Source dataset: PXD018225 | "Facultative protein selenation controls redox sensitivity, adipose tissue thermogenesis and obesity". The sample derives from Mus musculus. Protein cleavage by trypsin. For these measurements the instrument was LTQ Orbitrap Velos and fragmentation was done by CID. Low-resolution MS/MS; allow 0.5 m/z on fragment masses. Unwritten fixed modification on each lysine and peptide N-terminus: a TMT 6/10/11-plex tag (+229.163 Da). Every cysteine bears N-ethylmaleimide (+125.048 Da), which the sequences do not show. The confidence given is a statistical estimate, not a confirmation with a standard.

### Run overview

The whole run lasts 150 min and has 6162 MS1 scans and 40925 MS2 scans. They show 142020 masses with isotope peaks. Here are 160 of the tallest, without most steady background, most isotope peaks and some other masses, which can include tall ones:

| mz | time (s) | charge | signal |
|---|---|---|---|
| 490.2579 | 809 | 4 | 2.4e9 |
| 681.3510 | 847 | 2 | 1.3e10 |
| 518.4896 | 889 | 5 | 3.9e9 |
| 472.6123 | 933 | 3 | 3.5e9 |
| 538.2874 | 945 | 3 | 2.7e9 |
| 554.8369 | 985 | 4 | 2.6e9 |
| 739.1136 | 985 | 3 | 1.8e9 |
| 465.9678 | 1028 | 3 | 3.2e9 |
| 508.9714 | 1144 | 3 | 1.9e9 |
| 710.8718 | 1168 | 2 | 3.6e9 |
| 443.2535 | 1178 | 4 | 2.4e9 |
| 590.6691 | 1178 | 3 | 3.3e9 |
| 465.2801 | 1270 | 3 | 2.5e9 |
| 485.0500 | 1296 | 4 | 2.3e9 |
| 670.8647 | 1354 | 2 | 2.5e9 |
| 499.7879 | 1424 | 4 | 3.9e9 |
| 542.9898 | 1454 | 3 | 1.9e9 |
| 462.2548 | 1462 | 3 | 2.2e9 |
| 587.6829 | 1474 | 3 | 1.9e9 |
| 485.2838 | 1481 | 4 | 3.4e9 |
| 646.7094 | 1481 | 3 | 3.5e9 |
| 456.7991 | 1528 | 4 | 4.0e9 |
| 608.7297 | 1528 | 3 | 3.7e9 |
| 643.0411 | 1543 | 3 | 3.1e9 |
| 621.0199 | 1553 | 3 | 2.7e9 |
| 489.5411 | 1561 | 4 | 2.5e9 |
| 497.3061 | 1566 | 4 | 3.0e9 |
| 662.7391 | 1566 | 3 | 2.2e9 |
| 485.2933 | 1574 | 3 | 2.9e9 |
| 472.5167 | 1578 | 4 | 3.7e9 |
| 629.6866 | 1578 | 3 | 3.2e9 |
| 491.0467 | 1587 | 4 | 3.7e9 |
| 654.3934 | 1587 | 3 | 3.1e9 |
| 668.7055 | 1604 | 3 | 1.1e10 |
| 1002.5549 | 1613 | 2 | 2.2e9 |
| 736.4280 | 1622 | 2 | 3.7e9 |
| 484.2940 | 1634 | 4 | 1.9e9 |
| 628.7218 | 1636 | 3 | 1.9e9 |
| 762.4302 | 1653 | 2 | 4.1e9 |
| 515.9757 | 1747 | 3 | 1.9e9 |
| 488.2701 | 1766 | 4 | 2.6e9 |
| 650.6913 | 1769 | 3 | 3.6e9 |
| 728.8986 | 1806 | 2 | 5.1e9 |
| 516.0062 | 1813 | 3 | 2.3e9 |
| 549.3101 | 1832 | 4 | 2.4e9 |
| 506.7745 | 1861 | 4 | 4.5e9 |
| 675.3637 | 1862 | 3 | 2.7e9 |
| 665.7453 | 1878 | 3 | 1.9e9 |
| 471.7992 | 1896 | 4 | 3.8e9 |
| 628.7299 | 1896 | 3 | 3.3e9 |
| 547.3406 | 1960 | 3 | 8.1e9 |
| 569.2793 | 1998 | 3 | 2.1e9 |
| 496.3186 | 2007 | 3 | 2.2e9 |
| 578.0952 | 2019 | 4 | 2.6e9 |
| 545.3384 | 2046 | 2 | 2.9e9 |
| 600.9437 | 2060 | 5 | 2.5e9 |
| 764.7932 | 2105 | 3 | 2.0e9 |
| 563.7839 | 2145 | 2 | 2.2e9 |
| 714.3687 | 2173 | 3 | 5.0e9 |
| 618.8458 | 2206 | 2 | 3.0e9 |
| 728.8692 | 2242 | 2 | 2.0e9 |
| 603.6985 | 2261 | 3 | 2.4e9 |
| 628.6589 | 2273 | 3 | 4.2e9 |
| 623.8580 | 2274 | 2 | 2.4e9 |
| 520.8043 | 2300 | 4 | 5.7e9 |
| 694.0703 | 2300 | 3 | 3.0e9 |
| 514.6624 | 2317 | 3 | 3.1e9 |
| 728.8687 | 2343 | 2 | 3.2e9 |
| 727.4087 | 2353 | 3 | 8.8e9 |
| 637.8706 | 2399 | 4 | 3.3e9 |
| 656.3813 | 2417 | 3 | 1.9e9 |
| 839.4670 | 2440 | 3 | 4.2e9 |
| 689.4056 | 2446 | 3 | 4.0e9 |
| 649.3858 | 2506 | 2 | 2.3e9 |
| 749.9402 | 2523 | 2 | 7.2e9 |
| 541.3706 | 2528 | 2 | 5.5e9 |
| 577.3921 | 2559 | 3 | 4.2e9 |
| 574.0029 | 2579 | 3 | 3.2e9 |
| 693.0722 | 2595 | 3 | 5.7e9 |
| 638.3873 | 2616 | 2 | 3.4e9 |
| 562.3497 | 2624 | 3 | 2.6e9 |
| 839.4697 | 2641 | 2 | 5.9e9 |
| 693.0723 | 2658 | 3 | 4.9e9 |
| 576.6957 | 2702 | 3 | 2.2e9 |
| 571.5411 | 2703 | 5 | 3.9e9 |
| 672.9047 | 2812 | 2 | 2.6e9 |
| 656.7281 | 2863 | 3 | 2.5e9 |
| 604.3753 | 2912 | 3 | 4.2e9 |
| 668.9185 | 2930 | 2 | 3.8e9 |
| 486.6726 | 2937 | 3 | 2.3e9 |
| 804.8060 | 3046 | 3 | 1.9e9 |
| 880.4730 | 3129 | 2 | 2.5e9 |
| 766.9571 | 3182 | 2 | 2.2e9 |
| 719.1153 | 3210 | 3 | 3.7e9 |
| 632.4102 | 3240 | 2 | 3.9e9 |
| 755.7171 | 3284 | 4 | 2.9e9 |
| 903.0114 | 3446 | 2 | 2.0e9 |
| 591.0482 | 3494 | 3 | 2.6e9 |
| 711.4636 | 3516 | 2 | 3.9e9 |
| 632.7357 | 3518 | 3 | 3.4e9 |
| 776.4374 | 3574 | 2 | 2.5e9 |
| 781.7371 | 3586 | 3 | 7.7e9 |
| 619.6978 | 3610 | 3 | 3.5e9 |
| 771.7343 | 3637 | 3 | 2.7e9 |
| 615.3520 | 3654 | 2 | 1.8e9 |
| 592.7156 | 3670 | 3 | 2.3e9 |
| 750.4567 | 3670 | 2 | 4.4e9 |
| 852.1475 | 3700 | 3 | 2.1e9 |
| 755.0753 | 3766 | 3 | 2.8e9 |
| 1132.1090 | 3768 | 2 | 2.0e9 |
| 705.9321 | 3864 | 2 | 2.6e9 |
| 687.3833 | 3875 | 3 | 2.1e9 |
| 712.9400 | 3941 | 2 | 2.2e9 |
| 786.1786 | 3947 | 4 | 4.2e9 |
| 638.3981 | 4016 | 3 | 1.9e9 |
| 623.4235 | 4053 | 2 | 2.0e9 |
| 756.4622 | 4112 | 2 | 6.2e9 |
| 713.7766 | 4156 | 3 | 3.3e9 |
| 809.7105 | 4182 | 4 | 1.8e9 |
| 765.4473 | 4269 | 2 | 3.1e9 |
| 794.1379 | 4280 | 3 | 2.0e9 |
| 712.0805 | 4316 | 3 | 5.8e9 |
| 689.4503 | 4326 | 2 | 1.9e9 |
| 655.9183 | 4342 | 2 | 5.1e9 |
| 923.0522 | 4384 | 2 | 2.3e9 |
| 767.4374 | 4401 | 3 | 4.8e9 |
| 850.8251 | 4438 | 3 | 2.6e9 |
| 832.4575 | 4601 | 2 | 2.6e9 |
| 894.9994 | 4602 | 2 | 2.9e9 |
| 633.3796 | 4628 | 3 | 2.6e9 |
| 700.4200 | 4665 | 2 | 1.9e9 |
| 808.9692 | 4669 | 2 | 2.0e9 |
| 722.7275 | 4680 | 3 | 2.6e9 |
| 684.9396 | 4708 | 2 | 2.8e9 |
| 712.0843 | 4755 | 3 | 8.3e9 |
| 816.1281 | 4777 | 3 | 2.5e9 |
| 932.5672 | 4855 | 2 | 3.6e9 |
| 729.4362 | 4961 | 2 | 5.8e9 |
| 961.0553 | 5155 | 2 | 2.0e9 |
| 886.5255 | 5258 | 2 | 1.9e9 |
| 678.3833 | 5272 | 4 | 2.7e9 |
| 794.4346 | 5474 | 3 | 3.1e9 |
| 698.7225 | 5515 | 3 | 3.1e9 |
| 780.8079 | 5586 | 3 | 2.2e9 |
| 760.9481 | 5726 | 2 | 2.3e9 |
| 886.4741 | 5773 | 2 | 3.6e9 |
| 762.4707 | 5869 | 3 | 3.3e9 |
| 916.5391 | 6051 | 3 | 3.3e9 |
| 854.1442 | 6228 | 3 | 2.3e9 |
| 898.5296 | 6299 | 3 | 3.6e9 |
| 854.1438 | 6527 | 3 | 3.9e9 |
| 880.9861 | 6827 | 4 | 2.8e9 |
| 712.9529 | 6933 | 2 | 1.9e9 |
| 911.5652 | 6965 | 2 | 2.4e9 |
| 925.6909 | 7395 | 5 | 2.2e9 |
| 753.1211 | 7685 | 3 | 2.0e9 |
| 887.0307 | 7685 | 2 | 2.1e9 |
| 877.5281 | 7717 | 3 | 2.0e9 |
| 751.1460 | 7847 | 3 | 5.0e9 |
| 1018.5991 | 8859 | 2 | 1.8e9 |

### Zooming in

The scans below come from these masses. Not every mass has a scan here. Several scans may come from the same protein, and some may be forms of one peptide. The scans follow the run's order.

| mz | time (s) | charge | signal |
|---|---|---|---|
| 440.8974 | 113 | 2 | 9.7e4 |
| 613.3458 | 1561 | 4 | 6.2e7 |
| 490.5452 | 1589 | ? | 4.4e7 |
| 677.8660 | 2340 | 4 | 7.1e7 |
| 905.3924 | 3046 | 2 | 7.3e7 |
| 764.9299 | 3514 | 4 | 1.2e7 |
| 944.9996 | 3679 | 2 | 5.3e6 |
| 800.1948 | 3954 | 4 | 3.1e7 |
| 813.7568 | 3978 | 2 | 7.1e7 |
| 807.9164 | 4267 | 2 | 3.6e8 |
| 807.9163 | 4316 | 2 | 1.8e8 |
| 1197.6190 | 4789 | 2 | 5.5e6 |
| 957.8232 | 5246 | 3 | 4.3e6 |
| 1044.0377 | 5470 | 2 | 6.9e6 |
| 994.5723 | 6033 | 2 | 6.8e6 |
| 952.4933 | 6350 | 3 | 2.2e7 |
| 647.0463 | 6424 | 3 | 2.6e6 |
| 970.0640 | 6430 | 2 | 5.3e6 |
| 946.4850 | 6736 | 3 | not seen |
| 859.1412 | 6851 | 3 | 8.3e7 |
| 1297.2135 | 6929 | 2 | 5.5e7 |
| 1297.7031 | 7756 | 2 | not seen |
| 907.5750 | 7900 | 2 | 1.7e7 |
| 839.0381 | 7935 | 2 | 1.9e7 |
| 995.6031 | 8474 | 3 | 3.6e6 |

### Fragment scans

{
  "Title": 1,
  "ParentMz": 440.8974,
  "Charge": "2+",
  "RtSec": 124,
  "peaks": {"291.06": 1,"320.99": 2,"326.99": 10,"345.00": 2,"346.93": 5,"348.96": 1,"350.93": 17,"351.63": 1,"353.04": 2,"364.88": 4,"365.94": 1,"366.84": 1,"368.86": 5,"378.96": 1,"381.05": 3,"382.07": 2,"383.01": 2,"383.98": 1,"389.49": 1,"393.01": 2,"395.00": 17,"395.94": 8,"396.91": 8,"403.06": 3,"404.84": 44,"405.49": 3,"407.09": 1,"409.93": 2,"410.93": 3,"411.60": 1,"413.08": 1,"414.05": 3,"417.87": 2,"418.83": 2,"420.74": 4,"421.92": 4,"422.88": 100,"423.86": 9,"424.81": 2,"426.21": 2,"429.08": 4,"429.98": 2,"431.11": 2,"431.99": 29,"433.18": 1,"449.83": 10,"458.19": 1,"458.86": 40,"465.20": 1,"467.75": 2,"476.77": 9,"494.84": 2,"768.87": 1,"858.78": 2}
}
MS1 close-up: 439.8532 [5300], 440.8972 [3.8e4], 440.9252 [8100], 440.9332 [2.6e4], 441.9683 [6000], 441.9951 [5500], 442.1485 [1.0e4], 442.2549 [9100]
Interpretation: none found

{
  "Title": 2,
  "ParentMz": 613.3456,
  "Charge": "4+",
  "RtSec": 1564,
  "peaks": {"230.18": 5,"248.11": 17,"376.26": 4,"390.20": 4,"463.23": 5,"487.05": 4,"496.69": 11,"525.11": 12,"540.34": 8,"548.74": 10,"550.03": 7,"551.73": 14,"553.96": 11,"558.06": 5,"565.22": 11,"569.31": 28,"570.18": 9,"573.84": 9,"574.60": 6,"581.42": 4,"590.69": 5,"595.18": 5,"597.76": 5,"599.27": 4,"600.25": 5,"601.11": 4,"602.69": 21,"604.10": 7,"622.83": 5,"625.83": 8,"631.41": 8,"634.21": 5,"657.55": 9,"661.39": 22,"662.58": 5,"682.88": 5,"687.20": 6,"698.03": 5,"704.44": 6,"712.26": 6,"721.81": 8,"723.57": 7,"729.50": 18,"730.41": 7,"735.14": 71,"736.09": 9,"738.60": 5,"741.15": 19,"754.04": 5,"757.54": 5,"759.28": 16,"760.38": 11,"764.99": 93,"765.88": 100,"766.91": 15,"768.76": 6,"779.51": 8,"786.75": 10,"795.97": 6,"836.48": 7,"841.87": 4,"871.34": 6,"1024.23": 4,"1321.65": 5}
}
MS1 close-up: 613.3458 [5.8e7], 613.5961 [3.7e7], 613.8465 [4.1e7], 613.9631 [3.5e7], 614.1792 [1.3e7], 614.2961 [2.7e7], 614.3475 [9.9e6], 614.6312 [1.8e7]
Interpretation: not identified

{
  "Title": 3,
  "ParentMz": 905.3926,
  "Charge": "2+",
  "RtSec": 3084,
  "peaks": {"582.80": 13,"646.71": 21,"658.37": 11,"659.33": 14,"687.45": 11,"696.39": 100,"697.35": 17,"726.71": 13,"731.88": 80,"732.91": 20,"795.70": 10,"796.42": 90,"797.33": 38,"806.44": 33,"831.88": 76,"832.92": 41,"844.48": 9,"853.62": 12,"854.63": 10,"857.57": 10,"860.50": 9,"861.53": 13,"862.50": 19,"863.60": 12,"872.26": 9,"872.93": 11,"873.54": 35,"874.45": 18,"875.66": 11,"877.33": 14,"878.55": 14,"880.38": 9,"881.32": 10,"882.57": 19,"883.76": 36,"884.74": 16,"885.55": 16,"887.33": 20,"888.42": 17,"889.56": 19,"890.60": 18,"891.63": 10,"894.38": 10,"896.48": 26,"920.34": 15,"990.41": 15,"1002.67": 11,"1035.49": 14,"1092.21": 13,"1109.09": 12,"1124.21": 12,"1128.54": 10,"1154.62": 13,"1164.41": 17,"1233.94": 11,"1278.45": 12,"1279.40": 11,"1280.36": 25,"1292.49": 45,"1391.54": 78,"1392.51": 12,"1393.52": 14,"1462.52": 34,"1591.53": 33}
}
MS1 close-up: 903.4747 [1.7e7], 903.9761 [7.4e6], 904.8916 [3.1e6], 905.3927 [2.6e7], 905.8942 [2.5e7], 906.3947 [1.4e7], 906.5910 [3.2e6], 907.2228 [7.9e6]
Interpretation: FECGEDEQVAEAE
Conf.: confident, 99%
Assigned peaks: 920.34 b5, 1035.49 b6 +D, 1164.41 b7 +E, 1292.49 b8 +Q, 1391.54 b9 +V, 1462.52 b10 +A, 1591.53 b11 +E, 896.48 parent-H2O²⁺, 1392.51 b9 M+1

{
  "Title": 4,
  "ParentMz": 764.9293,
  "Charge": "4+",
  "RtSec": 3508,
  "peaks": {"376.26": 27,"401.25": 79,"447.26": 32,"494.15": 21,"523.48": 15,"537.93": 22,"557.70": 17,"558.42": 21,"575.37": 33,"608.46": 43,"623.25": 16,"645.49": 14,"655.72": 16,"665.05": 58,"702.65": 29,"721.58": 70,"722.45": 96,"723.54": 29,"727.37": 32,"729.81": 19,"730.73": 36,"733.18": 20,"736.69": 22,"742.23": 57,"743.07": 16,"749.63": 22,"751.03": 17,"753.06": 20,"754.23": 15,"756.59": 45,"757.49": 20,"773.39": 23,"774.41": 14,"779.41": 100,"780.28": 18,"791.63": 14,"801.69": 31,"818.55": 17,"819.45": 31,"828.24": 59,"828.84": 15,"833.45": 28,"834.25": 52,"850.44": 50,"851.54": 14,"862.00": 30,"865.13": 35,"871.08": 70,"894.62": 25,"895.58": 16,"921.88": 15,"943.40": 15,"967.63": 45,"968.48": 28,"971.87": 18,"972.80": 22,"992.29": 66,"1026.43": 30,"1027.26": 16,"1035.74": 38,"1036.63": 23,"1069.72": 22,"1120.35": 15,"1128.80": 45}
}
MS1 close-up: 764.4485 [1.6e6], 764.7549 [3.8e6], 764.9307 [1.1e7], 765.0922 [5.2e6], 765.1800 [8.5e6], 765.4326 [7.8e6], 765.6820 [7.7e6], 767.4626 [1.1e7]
Interpretation: KVDGQQTIIACIESHQFQAK
Conf.: confident, 99%
Assigned peaks: 376.26 y1 +K, 447.26 y2 +A, 575.37 y3 +Q, 722.45 y4 +F, 850.44 y5 +Q, 537.93 y7²⁺ +SH, 865.13 y12²⁺, 1128.80 y17²⁺, 753.06 y17³⁺, 401.25 b3²⁺ +KVD, 608.46 b7²⁺, 665.05 b8²⁺ +I, 721.58 b9²⁺ +I, 992.29 b13²⁺, 1035.74 b14²⁺ +S, 779.41 b16³⁺ +HQ, 828.24 b17³⁺ +F, 833.45 y5-NH3, 862.00 b11-H2O²⁺, 871.08 b11²⁺ or b18³⁺, 723.54 y4 M+1, 851.54 y5 M+1

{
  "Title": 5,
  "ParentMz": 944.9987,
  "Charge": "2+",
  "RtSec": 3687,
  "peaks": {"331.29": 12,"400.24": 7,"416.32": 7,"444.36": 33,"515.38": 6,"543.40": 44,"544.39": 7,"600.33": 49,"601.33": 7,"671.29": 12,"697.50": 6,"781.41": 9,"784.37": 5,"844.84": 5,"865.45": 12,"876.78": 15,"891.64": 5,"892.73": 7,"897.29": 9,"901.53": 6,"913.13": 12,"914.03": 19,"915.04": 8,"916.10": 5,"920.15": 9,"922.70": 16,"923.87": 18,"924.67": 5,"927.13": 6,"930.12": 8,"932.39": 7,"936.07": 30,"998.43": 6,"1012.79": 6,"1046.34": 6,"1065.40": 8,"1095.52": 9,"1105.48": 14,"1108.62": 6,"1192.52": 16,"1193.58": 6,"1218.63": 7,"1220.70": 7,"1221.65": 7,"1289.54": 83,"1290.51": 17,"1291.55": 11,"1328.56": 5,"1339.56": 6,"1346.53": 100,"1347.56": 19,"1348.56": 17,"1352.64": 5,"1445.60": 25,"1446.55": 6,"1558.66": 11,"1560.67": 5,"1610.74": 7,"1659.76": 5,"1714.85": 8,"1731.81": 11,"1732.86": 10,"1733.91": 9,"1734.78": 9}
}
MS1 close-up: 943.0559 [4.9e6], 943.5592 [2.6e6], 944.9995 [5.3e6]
Interpretation: TLVGPPPPSYTCFR
Conf.: confident, 99%
Assigned peaks: 998.43 y7, 1095.52 y8 +P, 1192.52 y9 +P, 1289.54 y10 +P, 1346.53 y11 +G, 1445.60 y12 +V, 1558.66 y13 +L, 331.29 b1 +T, 444.36 b2 +L, 543.40 b3 +V, 600.33 b4 +G, 697.50 b5 +P, 891.64 b7 +PP, 1339.56 b11, 1714.85 b13 +CF, 1328.56 y11-H2O, 1220.70 b10-H2O, 1221.65 b10-NH3, 416.32 a2, 515.38 a3, 936.07 parent-H2O²⁺, 544.39 b3 M+1, 601.33 b4 M+1, 1193.58 y9 M+1, 1290.51 y10 M+1, 1347.56 y11 M+1, 1446.55 y12 M+1

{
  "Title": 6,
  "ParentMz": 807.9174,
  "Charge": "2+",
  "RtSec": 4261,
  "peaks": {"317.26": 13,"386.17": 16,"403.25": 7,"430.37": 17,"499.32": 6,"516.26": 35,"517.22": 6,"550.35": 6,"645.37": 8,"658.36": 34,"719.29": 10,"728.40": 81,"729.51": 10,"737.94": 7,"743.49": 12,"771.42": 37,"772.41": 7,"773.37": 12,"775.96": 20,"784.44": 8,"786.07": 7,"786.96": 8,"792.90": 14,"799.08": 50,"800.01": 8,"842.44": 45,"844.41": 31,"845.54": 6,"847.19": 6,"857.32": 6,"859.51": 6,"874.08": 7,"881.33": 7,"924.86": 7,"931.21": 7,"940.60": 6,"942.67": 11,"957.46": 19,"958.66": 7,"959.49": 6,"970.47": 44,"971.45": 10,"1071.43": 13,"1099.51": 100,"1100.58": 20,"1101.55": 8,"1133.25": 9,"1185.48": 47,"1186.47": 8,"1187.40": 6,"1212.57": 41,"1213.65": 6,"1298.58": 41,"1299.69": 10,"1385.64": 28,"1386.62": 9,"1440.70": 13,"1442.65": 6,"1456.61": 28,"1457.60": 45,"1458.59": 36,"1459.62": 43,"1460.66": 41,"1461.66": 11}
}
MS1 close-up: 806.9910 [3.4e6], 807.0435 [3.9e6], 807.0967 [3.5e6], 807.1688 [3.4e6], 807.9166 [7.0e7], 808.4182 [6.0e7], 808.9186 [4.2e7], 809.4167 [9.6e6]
Interpretation: SLCLAQEICR
Conf.: confident, 99%
Assigned peaks: 403.25 y2 +CR, 516.26 y3 +I, 645.37 y4 +E, 773.37 y5 +Q, 844.41 y6 +A, 957.46 y7 +L, 1185.48 y8 +C, 1298.58 y9 +L, 317.26 b1 +S, 430.37 b2 +L, 658.36 b3 +C, 771.42 b4 +L, 842.44 b5 +A, 970.47 b6 +Q, 1099.51 b7 +E, 1212.57 b8 +I, 1440.70 b9 +C, 386.17 y2-NH3, 499.32 y3-NH3, 743.49 a4, 799.08 parent-H2O²⁺, 517.22 y3 M+1, 772.41 b4 M+1, 845.54 y6 M+1, 958.66 y7 M+1, 971.45 b6 M+1, 1100.58 b7 M+1, 1186.47 y8 M+1, 1213.65 b8 M+1, 1299.69 y9 M+1

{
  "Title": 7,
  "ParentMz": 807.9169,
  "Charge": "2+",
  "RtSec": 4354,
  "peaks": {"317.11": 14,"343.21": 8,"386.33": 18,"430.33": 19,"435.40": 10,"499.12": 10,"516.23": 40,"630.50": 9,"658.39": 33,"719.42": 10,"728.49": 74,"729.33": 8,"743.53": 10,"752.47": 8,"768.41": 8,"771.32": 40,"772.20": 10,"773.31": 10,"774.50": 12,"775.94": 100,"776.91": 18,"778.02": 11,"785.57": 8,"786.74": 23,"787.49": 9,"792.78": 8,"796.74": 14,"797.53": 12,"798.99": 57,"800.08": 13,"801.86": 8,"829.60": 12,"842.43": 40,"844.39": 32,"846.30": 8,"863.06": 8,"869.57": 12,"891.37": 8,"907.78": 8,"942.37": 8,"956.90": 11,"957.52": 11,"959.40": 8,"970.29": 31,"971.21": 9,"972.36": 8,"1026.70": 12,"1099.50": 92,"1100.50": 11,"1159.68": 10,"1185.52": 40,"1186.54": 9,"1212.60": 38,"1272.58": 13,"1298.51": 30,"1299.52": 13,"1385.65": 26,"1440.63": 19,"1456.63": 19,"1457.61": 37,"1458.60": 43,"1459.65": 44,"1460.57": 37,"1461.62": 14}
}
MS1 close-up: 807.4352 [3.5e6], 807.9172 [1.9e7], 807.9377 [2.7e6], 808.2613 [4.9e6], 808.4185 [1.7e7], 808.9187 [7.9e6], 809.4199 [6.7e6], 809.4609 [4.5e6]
The same precursor as scan 6, but 2 min later. Recurring here: scan 6's b8, b9, y3, y5, y6, y7, y8 and y9.
Interpretation: SLCLAQEICR
Conf.: confident, 99%
Assigned peaks: 516.23 y3 +ICR, 773.31 y5 +QE, 844.39 y6 +A, 957.52 y7 +L, 1185.52 y8 +C, 1298.51 y9 +L, 317.11 b1 +S, 430.33 b2 +L, 658.39 b3 +C, 771.32 b4 +L, 842.43 b5 +A, 1099.50 b7 +QE, 1212.60 b8 +I, 1440.63 b9 +C, 499.12 y3-NH3, 798.99 parent-H2O²⁺, 772.20 b4 M+1, 1100.50 b7 M+1, 1186.54 y8 M+1, 1299.52 y9 M+1

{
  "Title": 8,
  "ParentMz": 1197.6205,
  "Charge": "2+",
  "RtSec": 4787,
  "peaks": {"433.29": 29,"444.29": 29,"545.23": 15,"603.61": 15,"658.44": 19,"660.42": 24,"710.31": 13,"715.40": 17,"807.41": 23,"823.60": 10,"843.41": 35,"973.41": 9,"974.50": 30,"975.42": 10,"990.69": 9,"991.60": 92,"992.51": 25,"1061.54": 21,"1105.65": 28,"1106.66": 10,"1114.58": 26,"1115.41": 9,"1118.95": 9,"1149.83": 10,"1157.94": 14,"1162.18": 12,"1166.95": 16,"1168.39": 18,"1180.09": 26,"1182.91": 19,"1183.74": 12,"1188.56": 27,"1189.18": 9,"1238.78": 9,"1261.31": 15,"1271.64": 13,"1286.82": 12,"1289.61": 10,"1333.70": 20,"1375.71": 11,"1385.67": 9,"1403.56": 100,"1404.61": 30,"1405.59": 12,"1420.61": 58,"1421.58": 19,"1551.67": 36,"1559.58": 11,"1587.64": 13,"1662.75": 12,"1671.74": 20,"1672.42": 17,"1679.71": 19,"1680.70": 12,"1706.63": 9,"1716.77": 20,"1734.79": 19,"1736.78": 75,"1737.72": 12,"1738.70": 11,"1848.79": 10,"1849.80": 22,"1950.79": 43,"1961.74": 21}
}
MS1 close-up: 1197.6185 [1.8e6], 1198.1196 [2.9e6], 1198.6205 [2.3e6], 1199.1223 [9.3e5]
Interpretation: VDTIGQMSCNPSFGGIGK
Conf.: confident, 99%
Assigned peaks: 433.29 y2 +GK, 603.61 y4 +GI, 660.42 y5 +G, 807.41 y6 +F, 991.60 y8 +PS, 1105.65 y9 +N, 1333.70 y10 +C, 1420.61 y11 +S, 1551.67 y12 +M, 1679.71 y13 +Q, 1736.78 y14 +G, 1849.80 y15 +I, 1950.79 y16 +T, 444.29 b2 +VD, 545.23 b3 +T, 658.44 b4 +I, 715.40 b5 +G, 843.41 b6 +Q, 974.50 b7 +M, 1061.54 b8 +S, 1289.61 b9 +C, 1403.56 b10 +N, 1587.64 b12 +PS, 1734.79 b13 +F, 1848.79 b15 +GG, 1961.74 b16 +I, 1662.75 y13-NH3, 1271.64 b9-H2O, 1385.67 b10-H2O, 1716.77 b13-H2O, 1188.56 parent-H2O²⁺, 975.42 b7 M+1, 992.51 y8 M+1, 1106.66 y9 M+1, 1404.61 b10 M+1, 1421.58 y11 M+1, 1680.70 y13 M+1, 1737.72 y14 M+1

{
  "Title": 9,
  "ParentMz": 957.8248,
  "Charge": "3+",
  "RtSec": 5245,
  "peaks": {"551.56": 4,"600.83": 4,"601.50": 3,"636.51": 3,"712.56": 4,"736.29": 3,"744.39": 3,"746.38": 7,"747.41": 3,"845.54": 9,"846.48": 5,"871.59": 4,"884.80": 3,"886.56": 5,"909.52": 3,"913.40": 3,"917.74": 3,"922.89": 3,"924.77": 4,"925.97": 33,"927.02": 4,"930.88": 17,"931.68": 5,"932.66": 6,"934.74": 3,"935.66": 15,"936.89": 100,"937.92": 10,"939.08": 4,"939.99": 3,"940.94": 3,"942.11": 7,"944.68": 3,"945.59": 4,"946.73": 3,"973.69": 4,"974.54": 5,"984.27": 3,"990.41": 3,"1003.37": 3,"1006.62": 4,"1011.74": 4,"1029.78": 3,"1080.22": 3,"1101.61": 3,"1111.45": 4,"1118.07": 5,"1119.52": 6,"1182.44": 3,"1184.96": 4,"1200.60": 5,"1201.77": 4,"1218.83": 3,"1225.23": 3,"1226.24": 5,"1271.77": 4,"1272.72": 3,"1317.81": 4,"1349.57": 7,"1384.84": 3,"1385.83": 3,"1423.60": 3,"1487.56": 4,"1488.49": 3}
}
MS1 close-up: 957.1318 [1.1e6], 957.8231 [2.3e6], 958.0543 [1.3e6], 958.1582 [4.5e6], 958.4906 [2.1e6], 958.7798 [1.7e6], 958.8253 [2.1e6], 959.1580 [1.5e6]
Interpretation: FQQLVQQVALGTM(+15.99)AHCQNLTDR
Conf.: confident, 99%
Assigned peaks: 974.54 y7, 1182.44 y9 +AH, 1487.56 y12 +GTM(+15.99), 744.39 y12²⁺, 973.69 b6, 1101.61 b7 +Q, 1200.60 b8 +V, 1271.77 b9 +A, 1384.84 b10 +L, 845.54 b5 or b13²⁺, 1201.77 b8 M+1, 1272.72 b9 M+1, 1385.83 b10 M+1, 1488.49 y12 M+1

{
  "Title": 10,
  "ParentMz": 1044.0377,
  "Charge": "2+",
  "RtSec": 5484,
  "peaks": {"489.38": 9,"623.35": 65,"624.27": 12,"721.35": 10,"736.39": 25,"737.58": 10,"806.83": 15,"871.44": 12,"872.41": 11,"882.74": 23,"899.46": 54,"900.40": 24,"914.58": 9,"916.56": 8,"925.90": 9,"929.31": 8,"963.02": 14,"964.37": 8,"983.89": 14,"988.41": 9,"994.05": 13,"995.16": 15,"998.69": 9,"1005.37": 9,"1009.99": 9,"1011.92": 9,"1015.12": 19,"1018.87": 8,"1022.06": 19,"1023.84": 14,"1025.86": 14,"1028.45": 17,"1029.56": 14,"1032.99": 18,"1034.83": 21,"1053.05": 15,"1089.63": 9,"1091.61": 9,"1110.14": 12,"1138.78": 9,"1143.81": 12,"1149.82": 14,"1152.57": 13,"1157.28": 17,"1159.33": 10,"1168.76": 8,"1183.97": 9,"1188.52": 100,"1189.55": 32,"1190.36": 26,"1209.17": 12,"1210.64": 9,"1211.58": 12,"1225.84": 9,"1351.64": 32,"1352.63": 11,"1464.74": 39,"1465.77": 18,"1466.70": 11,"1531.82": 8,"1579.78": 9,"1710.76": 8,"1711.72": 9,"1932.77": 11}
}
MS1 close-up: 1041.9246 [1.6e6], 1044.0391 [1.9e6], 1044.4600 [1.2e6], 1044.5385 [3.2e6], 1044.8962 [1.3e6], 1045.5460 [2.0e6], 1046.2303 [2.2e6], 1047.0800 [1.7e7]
Interpretation: FMDLYPCSASELK
Conf.: confident, 99%
Assigned peaks: 489.38 y2 +LK, 1091.61 y7, 1188.52 y8 +P, 1351.64 y9 +Y, 1464.74 y10 +L, 1579.78 y11 +D, 1710.76 y12 +M, 623.35 b3 +FMD, 736.39 b4 +L, 899.46 b5 +Y, 871.44 a5, 1034.83 parent-H2O²⁺, 624.27 b3 M+1, 737.58 b4 M+1, 900.40 b5 M+1, 1189.55 y8 M+1, 1352.63 y9 M+1, 1465.77 y10 M+1

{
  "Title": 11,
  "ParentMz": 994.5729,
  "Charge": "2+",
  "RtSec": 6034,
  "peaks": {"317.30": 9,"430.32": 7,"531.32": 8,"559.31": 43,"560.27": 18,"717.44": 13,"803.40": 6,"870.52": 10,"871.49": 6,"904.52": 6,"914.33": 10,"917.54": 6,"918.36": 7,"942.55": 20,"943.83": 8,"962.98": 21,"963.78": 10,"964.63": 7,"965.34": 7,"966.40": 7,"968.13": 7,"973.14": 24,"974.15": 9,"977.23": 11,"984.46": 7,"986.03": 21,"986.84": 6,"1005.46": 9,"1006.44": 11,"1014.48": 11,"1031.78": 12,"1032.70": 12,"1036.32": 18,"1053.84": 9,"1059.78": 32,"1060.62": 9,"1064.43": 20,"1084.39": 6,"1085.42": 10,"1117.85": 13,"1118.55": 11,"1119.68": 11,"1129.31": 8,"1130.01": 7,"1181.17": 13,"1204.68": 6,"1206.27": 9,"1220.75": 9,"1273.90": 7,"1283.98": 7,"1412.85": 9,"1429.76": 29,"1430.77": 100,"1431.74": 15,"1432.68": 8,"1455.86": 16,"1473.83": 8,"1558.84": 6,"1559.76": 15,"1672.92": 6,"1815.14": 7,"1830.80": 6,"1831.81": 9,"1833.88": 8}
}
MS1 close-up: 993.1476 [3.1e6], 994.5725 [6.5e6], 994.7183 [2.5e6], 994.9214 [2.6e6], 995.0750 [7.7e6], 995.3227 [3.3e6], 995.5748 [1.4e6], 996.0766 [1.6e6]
Interpretation: SLEPLTLTTSSLPLMR
Conf.: fairly confident, 90%
Assigned peaks: 803.40 y7, 904.52 y8 +T, 1005.46 y9 +T, 1118.55 y10 +L, 1429.76 y13 +PLT, 1558.84 y14 +E, 317.30 b1 +S, 430.32 b2 +L, 559.31 b3 +E, 870.52 b6 +PLT, 1084.39 b8 +LT, 1412.85 y13-NH3, 531.32 a3, 560.27 b3 M+1, 871.49 b6 M+1

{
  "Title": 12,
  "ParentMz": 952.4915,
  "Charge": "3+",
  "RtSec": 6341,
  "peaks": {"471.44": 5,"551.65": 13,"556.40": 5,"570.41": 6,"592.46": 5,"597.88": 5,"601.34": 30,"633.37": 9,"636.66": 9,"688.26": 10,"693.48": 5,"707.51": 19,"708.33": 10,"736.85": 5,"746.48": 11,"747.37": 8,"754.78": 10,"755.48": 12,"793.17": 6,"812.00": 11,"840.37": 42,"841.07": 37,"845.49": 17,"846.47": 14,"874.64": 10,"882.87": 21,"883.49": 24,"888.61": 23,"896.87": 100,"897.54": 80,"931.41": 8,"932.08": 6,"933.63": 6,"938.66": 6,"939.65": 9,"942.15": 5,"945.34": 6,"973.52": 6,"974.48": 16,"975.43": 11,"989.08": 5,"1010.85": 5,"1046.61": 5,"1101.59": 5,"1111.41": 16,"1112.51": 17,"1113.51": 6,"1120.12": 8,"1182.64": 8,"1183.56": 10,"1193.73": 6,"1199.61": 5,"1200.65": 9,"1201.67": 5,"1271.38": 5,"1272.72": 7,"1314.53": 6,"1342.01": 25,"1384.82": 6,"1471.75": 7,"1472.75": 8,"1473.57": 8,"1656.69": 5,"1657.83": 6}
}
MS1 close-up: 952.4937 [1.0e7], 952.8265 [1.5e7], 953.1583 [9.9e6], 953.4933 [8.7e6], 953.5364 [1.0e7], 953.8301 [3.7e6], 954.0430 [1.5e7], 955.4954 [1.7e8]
Against scan 9, the neutral mass is about 16.00 Da lighter. The peaks in common include scan 9's b6, b7, b8, b10 and y7. Moved by the same mass: scan 9's y12 to 1471.75.
Interpretation: FQQLVQQVALGTMAHCQNLTDR
Conf.: confident, 99%
Assigned peaks: 974.48 y7, 556.40 y8²⁺ +H, 1471.75 y12, 793.17 y13²⁺ +L, 1112.51 y19²⁺, 633.37 b3 +FQQ, 845.49 b5 +LV, 973.52 b6 +Q, 1101.59 b7 +Q, 1200.65 b8 +V, 1384.82 b10 +AL, 601.34 y5-NH3, 746.48 b4 or y6, 975.43 y7 M+1, 1201.67 b8 M+1

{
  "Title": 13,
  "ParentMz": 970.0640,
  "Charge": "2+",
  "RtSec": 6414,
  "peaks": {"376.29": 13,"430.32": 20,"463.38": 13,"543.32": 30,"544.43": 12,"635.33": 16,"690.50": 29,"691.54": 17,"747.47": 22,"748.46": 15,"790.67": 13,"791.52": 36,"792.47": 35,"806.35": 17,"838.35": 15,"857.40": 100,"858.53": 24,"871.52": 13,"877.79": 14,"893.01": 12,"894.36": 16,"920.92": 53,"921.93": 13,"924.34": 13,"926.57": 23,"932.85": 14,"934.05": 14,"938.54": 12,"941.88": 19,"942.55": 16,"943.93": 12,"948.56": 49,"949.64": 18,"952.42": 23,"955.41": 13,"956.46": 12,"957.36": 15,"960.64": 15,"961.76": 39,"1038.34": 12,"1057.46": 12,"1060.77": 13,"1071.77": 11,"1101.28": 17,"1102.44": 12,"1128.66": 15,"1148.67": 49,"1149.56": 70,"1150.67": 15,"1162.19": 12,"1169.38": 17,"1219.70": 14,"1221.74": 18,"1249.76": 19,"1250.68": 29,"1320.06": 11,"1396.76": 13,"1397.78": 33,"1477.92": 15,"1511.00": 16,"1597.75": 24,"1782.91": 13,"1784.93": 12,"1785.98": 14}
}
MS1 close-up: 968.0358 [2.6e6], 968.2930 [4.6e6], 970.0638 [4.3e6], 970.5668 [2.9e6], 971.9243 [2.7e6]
Interpretation: LSIFTPNVMMISK
Conf.: confident, 99%
Assigned peaks: 376.29 y1 +K, 463.38 y2 +S, 1148.67 y8, 1249.76 y9 +T, 1396.76 y10 +F, 430.32 b2 +LS, 543.32 b3 +I, 690.50 b4 +F, 791.52 b5 +T, 544.43 b3 M+1

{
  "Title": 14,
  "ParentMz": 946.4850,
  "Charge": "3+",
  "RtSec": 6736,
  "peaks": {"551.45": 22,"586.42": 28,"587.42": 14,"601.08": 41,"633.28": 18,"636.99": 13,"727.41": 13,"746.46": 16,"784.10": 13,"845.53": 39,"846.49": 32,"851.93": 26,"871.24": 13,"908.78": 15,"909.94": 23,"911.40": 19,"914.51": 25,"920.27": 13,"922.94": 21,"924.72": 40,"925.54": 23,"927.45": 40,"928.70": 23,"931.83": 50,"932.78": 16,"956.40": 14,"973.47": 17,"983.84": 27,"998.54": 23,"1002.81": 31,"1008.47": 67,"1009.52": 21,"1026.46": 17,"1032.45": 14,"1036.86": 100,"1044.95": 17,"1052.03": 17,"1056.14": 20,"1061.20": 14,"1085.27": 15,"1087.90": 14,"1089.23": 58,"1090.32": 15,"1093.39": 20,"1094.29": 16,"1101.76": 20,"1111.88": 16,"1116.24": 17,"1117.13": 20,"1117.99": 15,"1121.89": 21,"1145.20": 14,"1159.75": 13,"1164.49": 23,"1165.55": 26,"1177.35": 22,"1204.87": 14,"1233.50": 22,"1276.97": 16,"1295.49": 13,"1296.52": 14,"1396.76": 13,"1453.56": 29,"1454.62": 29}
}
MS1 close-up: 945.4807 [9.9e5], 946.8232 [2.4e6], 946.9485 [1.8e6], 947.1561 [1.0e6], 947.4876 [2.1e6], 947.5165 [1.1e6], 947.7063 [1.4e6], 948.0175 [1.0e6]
Compared with scan 12, the neutral mass is about 18.02 Da lighter. Shared peaks include scan 12's b3, b5, b6 and b7. Shifted by that mass, divided by the ion's charge: scan 12's y7 to 956.40, y12 to 1453.56, y13²⁺ to 784.10.
Interpretation: FQQLVQQVALGTMAHCQNLTD(-18.01)R
Conf.: tentative, 55%
Other contenders: FQQLVQQVALGTMAHCQNLT(-18.01)DR (doubtful, 35%); anything else (doubtful, 10%)
The site of the modification is ambiguous.
Assigned peaks for the leading candidate: 956.40 y7, 1093.39 y8 +H, 1164.49 y9 +A, 1295.49 y10 +M, 1396.76 y11 +T, 1453.56 y12 +G, 727.41 y12²⁺, 784.10 y13²⁺ +L, 633.28 b3 +FQQ, 746.46 b4 +L, 845.53 b5 +V, 973.47 b6 +Q, 1101.76 b7 +Q, 1233.50 b19²⁺, 1094.29 y8 M+1, 1454.62 y12 M+1

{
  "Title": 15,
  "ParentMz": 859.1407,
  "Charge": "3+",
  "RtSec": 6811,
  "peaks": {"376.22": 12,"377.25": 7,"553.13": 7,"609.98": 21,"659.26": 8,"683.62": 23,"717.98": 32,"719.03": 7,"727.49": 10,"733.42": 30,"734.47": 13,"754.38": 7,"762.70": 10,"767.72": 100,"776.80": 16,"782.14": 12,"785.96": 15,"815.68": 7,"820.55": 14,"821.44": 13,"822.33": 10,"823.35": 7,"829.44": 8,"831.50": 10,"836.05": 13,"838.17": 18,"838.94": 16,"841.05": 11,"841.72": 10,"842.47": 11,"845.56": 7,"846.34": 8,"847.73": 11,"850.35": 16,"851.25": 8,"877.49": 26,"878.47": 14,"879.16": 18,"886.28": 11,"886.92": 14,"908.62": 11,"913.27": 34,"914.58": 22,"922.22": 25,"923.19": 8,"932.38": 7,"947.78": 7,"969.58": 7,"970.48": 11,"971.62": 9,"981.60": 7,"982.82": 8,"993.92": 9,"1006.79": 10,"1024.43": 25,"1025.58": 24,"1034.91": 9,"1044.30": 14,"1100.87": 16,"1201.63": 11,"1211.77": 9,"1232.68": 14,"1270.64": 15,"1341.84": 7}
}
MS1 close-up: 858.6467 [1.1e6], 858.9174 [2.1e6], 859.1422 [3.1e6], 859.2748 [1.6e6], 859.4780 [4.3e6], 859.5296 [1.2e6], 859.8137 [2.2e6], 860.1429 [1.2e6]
Interpretation: AVIGDHGD(-18.01)EIFSVFGSPFLK
Conf.: tentative, 50%
Other contenders: AVIGDHGDE(-18.01)IFSVFGSPFLK (doubtful, 20%); AVIGD(-18.01)HGDEIFSVFGSPFLK (doubtful, 15%); anything else (doubtful, 15%)
The site of the modification is ambiguous.
Assigned peaks for the leading candidate: 376.22 y1 +K, 733.42 y4 +PFL, 820.55 y5 +S, 1024.43 y7 +FG, 609.98 b10²⁺, 683.62 b11²⁺ +F, 776.80 b13²⁺ +SV, 850.35 b14²⁺ +F, 922.22 b16²⁺ +GS, 970.48 b17²⁺ +P, 1044.30 b18²⁺ +F, 1100.87 b19²⁺ +L, 717.98 b12-H2O²⁺, 767.72 b13-H2O²⁺, 841.05 b14-H2O²⁺, 913.27 b16-H2O²⁺, 877.49 y6 or y14²⁺, 734.47 y4 M+1

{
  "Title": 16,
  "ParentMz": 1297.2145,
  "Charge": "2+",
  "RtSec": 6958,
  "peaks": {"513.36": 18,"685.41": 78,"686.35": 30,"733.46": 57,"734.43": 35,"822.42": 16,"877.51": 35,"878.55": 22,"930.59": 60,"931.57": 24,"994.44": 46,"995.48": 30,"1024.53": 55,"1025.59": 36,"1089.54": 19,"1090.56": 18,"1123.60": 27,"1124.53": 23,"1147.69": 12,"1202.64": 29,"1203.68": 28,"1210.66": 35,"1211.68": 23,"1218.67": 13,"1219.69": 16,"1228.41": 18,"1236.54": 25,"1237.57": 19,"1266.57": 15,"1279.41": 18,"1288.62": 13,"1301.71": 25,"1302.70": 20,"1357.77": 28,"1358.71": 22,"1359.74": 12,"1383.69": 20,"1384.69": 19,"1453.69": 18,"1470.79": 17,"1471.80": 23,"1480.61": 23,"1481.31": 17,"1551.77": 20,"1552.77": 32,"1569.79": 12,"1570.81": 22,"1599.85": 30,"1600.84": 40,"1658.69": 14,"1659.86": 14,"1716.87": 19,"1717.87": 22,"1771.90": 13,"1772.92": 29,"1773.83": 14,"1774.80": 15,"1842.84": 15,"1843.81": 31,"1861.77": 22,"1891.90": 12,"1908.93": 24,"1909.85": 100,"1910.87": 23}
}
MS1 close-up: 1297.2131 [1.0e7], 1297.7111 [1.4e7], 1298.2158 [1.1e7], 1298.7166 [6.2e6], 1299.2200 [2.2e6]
Interpretation: AVIGDHGDEIFSVFGSPFLK
Conf.: confident, 99%
Assigned peaks: 733.46 y4, 877.51 y6 +GS, 1024.53 y7 +F, 1210.66 y9 +SV, 1357.77 y10 +F, 1470.79 y11 +I, 1599.85 y12 +E, 1771.90 y14 +GD, 1908.93 y15 +H, 513.36 b3 +AVI, 685.41 b5 +GD, 822.42 b6 +H, 994.44 b8 +GD, 1236.54 b10 +EI, 1383.69 b11 +F, 1569.79 b13 +SV, 1716.87 b14 +F, 1891.90 y15-NH3, 1218.67 b10-H2O, 1551.77 b13-H2O, 1842.84 b16-H2O, 1123.60 y8 or b9, 1453.69 y11-NH3 or b12-NH3, 686.35 b5 M+1, 734.43 y4 M+1, 878.55 y6 M+1, 995.48 b8 M+1, 1025.59 y7 M+1, 1211.68 y9 M+1, 1237.57 b10 M+1, 1358.71 y10 M+1, 1384.69 b11 M+1, 1717.87 b14 M+1

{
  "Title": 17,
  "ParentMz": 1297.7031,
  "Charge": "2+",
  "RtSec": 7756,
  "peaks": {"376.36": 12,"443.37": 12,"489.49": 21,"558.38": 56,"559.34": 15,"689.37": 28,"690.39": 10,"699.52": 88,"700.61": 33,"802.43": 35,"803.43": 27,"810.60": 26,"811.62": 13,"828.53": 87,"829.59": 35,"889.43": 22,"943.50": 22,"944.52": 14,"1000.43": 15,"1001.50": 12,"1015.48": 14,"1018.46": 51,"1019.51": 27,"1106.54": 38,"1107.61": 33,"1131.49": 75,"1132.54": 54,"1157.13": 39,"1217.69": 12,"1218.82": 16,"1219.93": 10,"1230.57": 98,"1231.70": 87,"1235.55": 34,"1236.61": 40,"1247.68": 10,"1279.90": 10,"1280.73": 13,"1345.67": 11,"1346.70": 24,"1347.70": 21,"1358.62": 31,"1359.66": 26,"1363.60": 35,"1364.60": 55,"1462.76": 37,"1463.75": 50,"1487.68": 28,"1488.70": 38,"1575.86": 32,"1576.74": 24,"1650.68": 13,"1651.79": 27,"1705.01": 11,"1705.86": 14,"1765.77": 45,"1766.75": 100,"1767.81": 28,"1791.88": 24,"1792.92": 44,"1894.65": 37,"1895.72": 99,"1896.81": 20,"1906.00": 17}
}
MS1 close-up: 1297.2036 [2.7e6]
Interpretation: unidentified

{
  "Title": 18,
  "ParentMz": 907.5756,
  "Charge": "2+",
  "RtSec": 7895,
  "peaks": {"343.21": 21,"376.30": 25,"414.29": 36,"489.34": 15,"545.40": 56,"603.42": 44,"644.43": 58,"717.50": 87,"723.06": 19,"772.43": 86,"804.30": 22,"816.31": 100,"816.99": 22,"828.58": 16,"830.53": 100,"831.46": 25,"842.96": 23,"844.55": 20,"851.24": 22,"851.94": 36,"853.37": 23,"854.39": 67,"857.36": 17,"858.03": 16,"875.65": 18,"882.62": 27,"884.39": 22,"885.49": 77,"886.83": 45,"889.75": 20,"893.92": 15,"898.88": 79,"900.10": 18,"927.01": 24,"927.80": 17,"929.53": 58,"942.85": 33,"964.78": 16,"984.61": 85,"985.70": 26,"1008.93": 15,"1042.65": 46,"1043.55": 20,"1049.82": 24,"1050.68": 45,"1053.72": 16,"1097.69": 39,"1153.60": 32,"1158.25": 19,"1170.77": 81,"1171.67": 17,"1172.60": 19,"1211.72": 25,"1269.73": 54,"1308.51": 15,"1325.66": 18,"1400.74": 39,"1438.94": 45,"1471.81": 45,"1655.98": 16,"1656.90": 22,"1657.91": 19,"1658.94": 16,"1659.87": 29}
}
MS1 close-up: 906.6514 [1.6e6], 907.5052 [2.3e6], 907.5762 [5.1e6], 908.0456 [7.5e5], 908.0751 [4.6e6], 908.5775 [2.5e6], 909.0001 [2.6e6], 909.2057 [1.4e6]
Interpretation: LAMVQLVLNNLK
Conf.: confident, 99%
Assigned peaks: 376.30 y1 +K, 489.34 y2 +L, 603.42 y3 +N, 717.50 y4 +N, 830.53 y5 +L, 929.53 y6 +V, 1042.65 y7 +L, 1170.77 y8 +Q, 1269.73 y9 +V, 1400.74 y10 +M, 1471.81 y11 +A, 343.21 b1 +L, 414.29 b2 +A, 545.40 b3 +M, 644.43 b4 +V, 772.43 b5 +Q, 885.49 b6 +L, 984.61 b7 +V, 1097.69 b8 +L, 1211.72 b9 +N, 1325.66 b10 +N, 1438.94 b11 +L, 898.88 parent-H2O²⁺, 831.46 y5 M+1, 985.70 b7 M+1, 1043.55 y7 M+1, 1171.67 y8 M+1

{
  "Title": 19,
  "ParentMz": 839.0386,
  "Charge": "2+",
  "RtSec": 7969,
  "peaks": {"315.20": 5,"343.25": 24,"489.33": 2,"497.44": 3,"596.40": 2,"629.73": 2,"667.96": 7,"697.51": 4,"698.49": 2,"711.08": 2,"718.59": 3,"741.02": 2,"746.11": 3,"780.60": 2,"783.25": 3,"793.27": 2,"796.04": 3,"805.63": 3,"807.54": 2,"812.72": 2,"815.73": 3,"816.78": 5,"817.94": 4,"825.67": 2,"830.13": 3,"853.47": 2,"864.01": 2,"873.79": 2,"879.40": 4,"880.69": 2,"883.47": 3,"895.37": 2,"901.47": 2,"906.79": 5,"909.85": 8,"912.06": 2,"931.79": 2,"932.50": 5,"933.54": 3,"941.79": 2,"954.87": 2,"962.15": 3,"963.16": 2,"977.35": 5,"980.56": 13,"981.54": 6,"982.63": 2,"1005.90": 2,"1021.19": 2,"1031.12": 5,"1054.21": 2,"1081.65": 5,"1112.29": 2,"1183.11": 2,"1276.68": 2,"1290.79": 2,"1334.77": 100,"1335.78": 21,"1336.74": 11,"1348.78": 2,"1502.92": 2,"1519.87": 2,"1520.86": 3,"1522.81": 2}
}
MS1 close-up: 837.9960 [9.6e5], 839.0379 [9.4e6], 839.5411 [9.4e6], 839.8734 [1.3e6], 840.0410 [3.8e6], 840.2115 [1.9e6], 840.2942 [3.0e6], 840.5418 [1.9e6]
Interpretation: IPGVTPAAIINLLR
Conf.: confident, 99%
Assigned peaks: 883.47 y8, 980.56 y9 +P, 1081.65 y10 +T, 1334.77 y13 +PGV, 667.96 y13²⁺, 343.25 b1 +I, 596.40 b4 +PGV, 697.51 b5 +T, 1276.68 b11, 1502.92 b13 +LL, 315.20 a1, 830.13 parent-H2O²⁺, 698.49 b5 M+1, 981.54 y9 M+1, 1335.78 y13 M+1

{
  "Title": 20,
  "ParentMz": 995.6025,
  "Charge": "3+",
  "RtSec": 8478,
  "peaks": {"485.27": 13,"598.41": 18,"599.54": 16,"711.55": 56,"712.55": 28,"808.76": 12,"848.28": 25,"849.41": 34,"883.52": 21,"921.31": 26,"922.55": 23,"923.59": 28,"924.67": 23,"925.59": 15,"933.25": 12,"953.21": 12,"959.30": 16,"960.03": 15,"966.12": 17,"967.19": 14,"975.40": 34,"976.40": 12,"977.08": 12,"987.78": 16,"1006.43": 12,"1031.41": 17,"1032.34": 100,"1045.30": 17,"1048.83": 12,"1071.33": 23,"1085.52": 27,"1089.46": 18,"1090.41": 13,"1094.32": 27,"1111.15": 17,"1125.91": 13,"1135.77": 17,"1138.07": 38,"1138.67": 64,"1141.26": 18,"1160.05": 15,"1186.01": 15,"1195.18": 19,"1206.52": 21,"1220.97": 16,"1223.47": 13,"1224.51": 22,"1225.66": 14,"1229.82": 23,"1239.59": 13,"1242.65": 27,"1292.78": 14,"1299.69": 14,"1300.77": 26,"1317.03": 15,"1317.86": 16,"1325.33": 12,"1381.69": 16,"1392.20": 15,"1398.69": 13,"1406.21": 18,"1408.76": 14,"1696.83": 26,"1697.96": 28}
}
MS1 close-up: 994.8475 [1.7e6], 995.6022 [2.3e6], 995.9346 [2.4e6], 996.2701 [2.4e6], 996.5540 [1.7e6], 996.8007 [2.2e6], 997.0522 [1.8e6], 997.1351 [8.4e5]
Interpretation: LAAIIPDPVVAPSIVPVLKDEVDR
Conf.: fairly confident, 90%
Assigned peaks: 1299.69 y9, 1398.69 y10 +V, 1089.46 y18²⁺, 1138.07 y19²⁺ +P, 485.27 b3 +LAA, 598.41 b4 +I, 711.55 b5 +I, 923.59 b7 +PD, 1406.21 b23²⁺, 1085.52 y7-H2O, 712.55 b5 M+1

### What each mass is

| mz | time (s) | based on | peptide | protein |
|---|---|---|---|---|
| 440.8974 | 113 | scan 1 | unlabelled | - |
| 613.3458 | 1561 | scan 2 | unlabelled | - |
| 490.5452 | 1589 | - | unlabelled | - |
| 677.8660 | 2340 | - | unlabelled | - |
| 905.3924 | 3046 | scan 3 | FECGEDEQVAEAE | Tsfm |
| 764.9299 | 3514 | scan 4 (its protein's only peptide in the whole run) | KVDGQQTIIACIESHQFQAK | Capza2 (rests on one peptide) |
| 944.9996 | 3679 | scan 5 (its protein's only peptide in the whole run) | TLVGPPPPSYTCFR | Rbbp6 (rests on one peptide) |
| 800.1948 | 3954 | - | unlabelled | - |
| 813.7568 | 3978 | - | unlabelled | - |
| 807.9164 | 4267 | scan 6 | SLCLAQEICR | Acsf3 |
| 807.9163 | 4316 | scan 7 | SLCLAQEICR | Acsf3 |
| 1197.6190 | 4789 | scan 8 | VDTIGQMSCNPSFGGIGK | Mto1 |
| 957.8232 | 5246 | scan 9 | FQQLVQQVALGTM(+15.99)AHCQNLTDR | Tsfm |
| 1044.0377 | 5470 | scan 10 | FMDLYPCSASELK | Cstf3 |
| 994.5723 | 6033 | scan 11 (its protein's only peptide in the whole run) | SLEPLTLTTSSLPLMR | Mtnap1 (rests on one peptide) |
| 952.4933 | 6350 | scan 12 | FQQLVQQVALGTMAHCQNLTDR | Tsfm |
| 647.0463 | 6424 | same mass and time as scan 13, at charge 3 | LSIFTPNVMMISK | Dmxl1 |
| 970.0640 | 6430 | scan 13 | LSIFTPNVMMISK | Dmxl1 |
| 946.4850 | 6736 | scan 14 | FQQLVQQVALGTMAHCQNLTD(-18.01)R (site uncertain) | Tsfm |
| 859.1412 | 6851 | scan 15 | AVIGDHGD(-18.01)EIFSVFGSPFLK (site uncertain) | Ces1d |
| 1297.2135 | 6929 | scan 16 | AVIGDHGDEIFSVFGSPFLK | Ces1d |
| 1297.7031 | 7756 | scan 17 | unlabelled | - |
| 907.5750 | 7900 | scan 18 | LAMVQLVLNNLK | Dmxl1 |
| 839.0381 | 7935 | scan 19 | IPGVTPAAIINLLR | Mto1 |
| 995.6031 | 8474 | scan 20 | LAAIIPDPVVAPSIVPVLKDEVDR | Cstf3 |

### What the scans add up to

- Scans 3, 9, 12 and 14: 2 peptides of Elongation factor Ts, mitochondrial (Tsfm, Q9CZR8). These scans cover residues 133-154 and 312-324 of its 324 residues.
- Scans 8 and 19: 2 peptides of 5-taurinomethyluridine-[tRNA] synthase subunit MTO1, mitochondrial (Mto1, Q923Z3). These scans cover residues 68-85 and 645-658 of its 669 residues.
- Scans 10 and 20: 2 peptides of Cleavage stimulation factor subunit 3 (Cstf3, Q99LI7). These scans cover residues 530-542 and 554-577 of its 717 residues.
- Scans 13 and 18: 2 peptides of DmX-like protein 1 (Dmxl1, Q6PNC0). These scans cover residues 588-600 and 2478-2489 of its 3013 residues.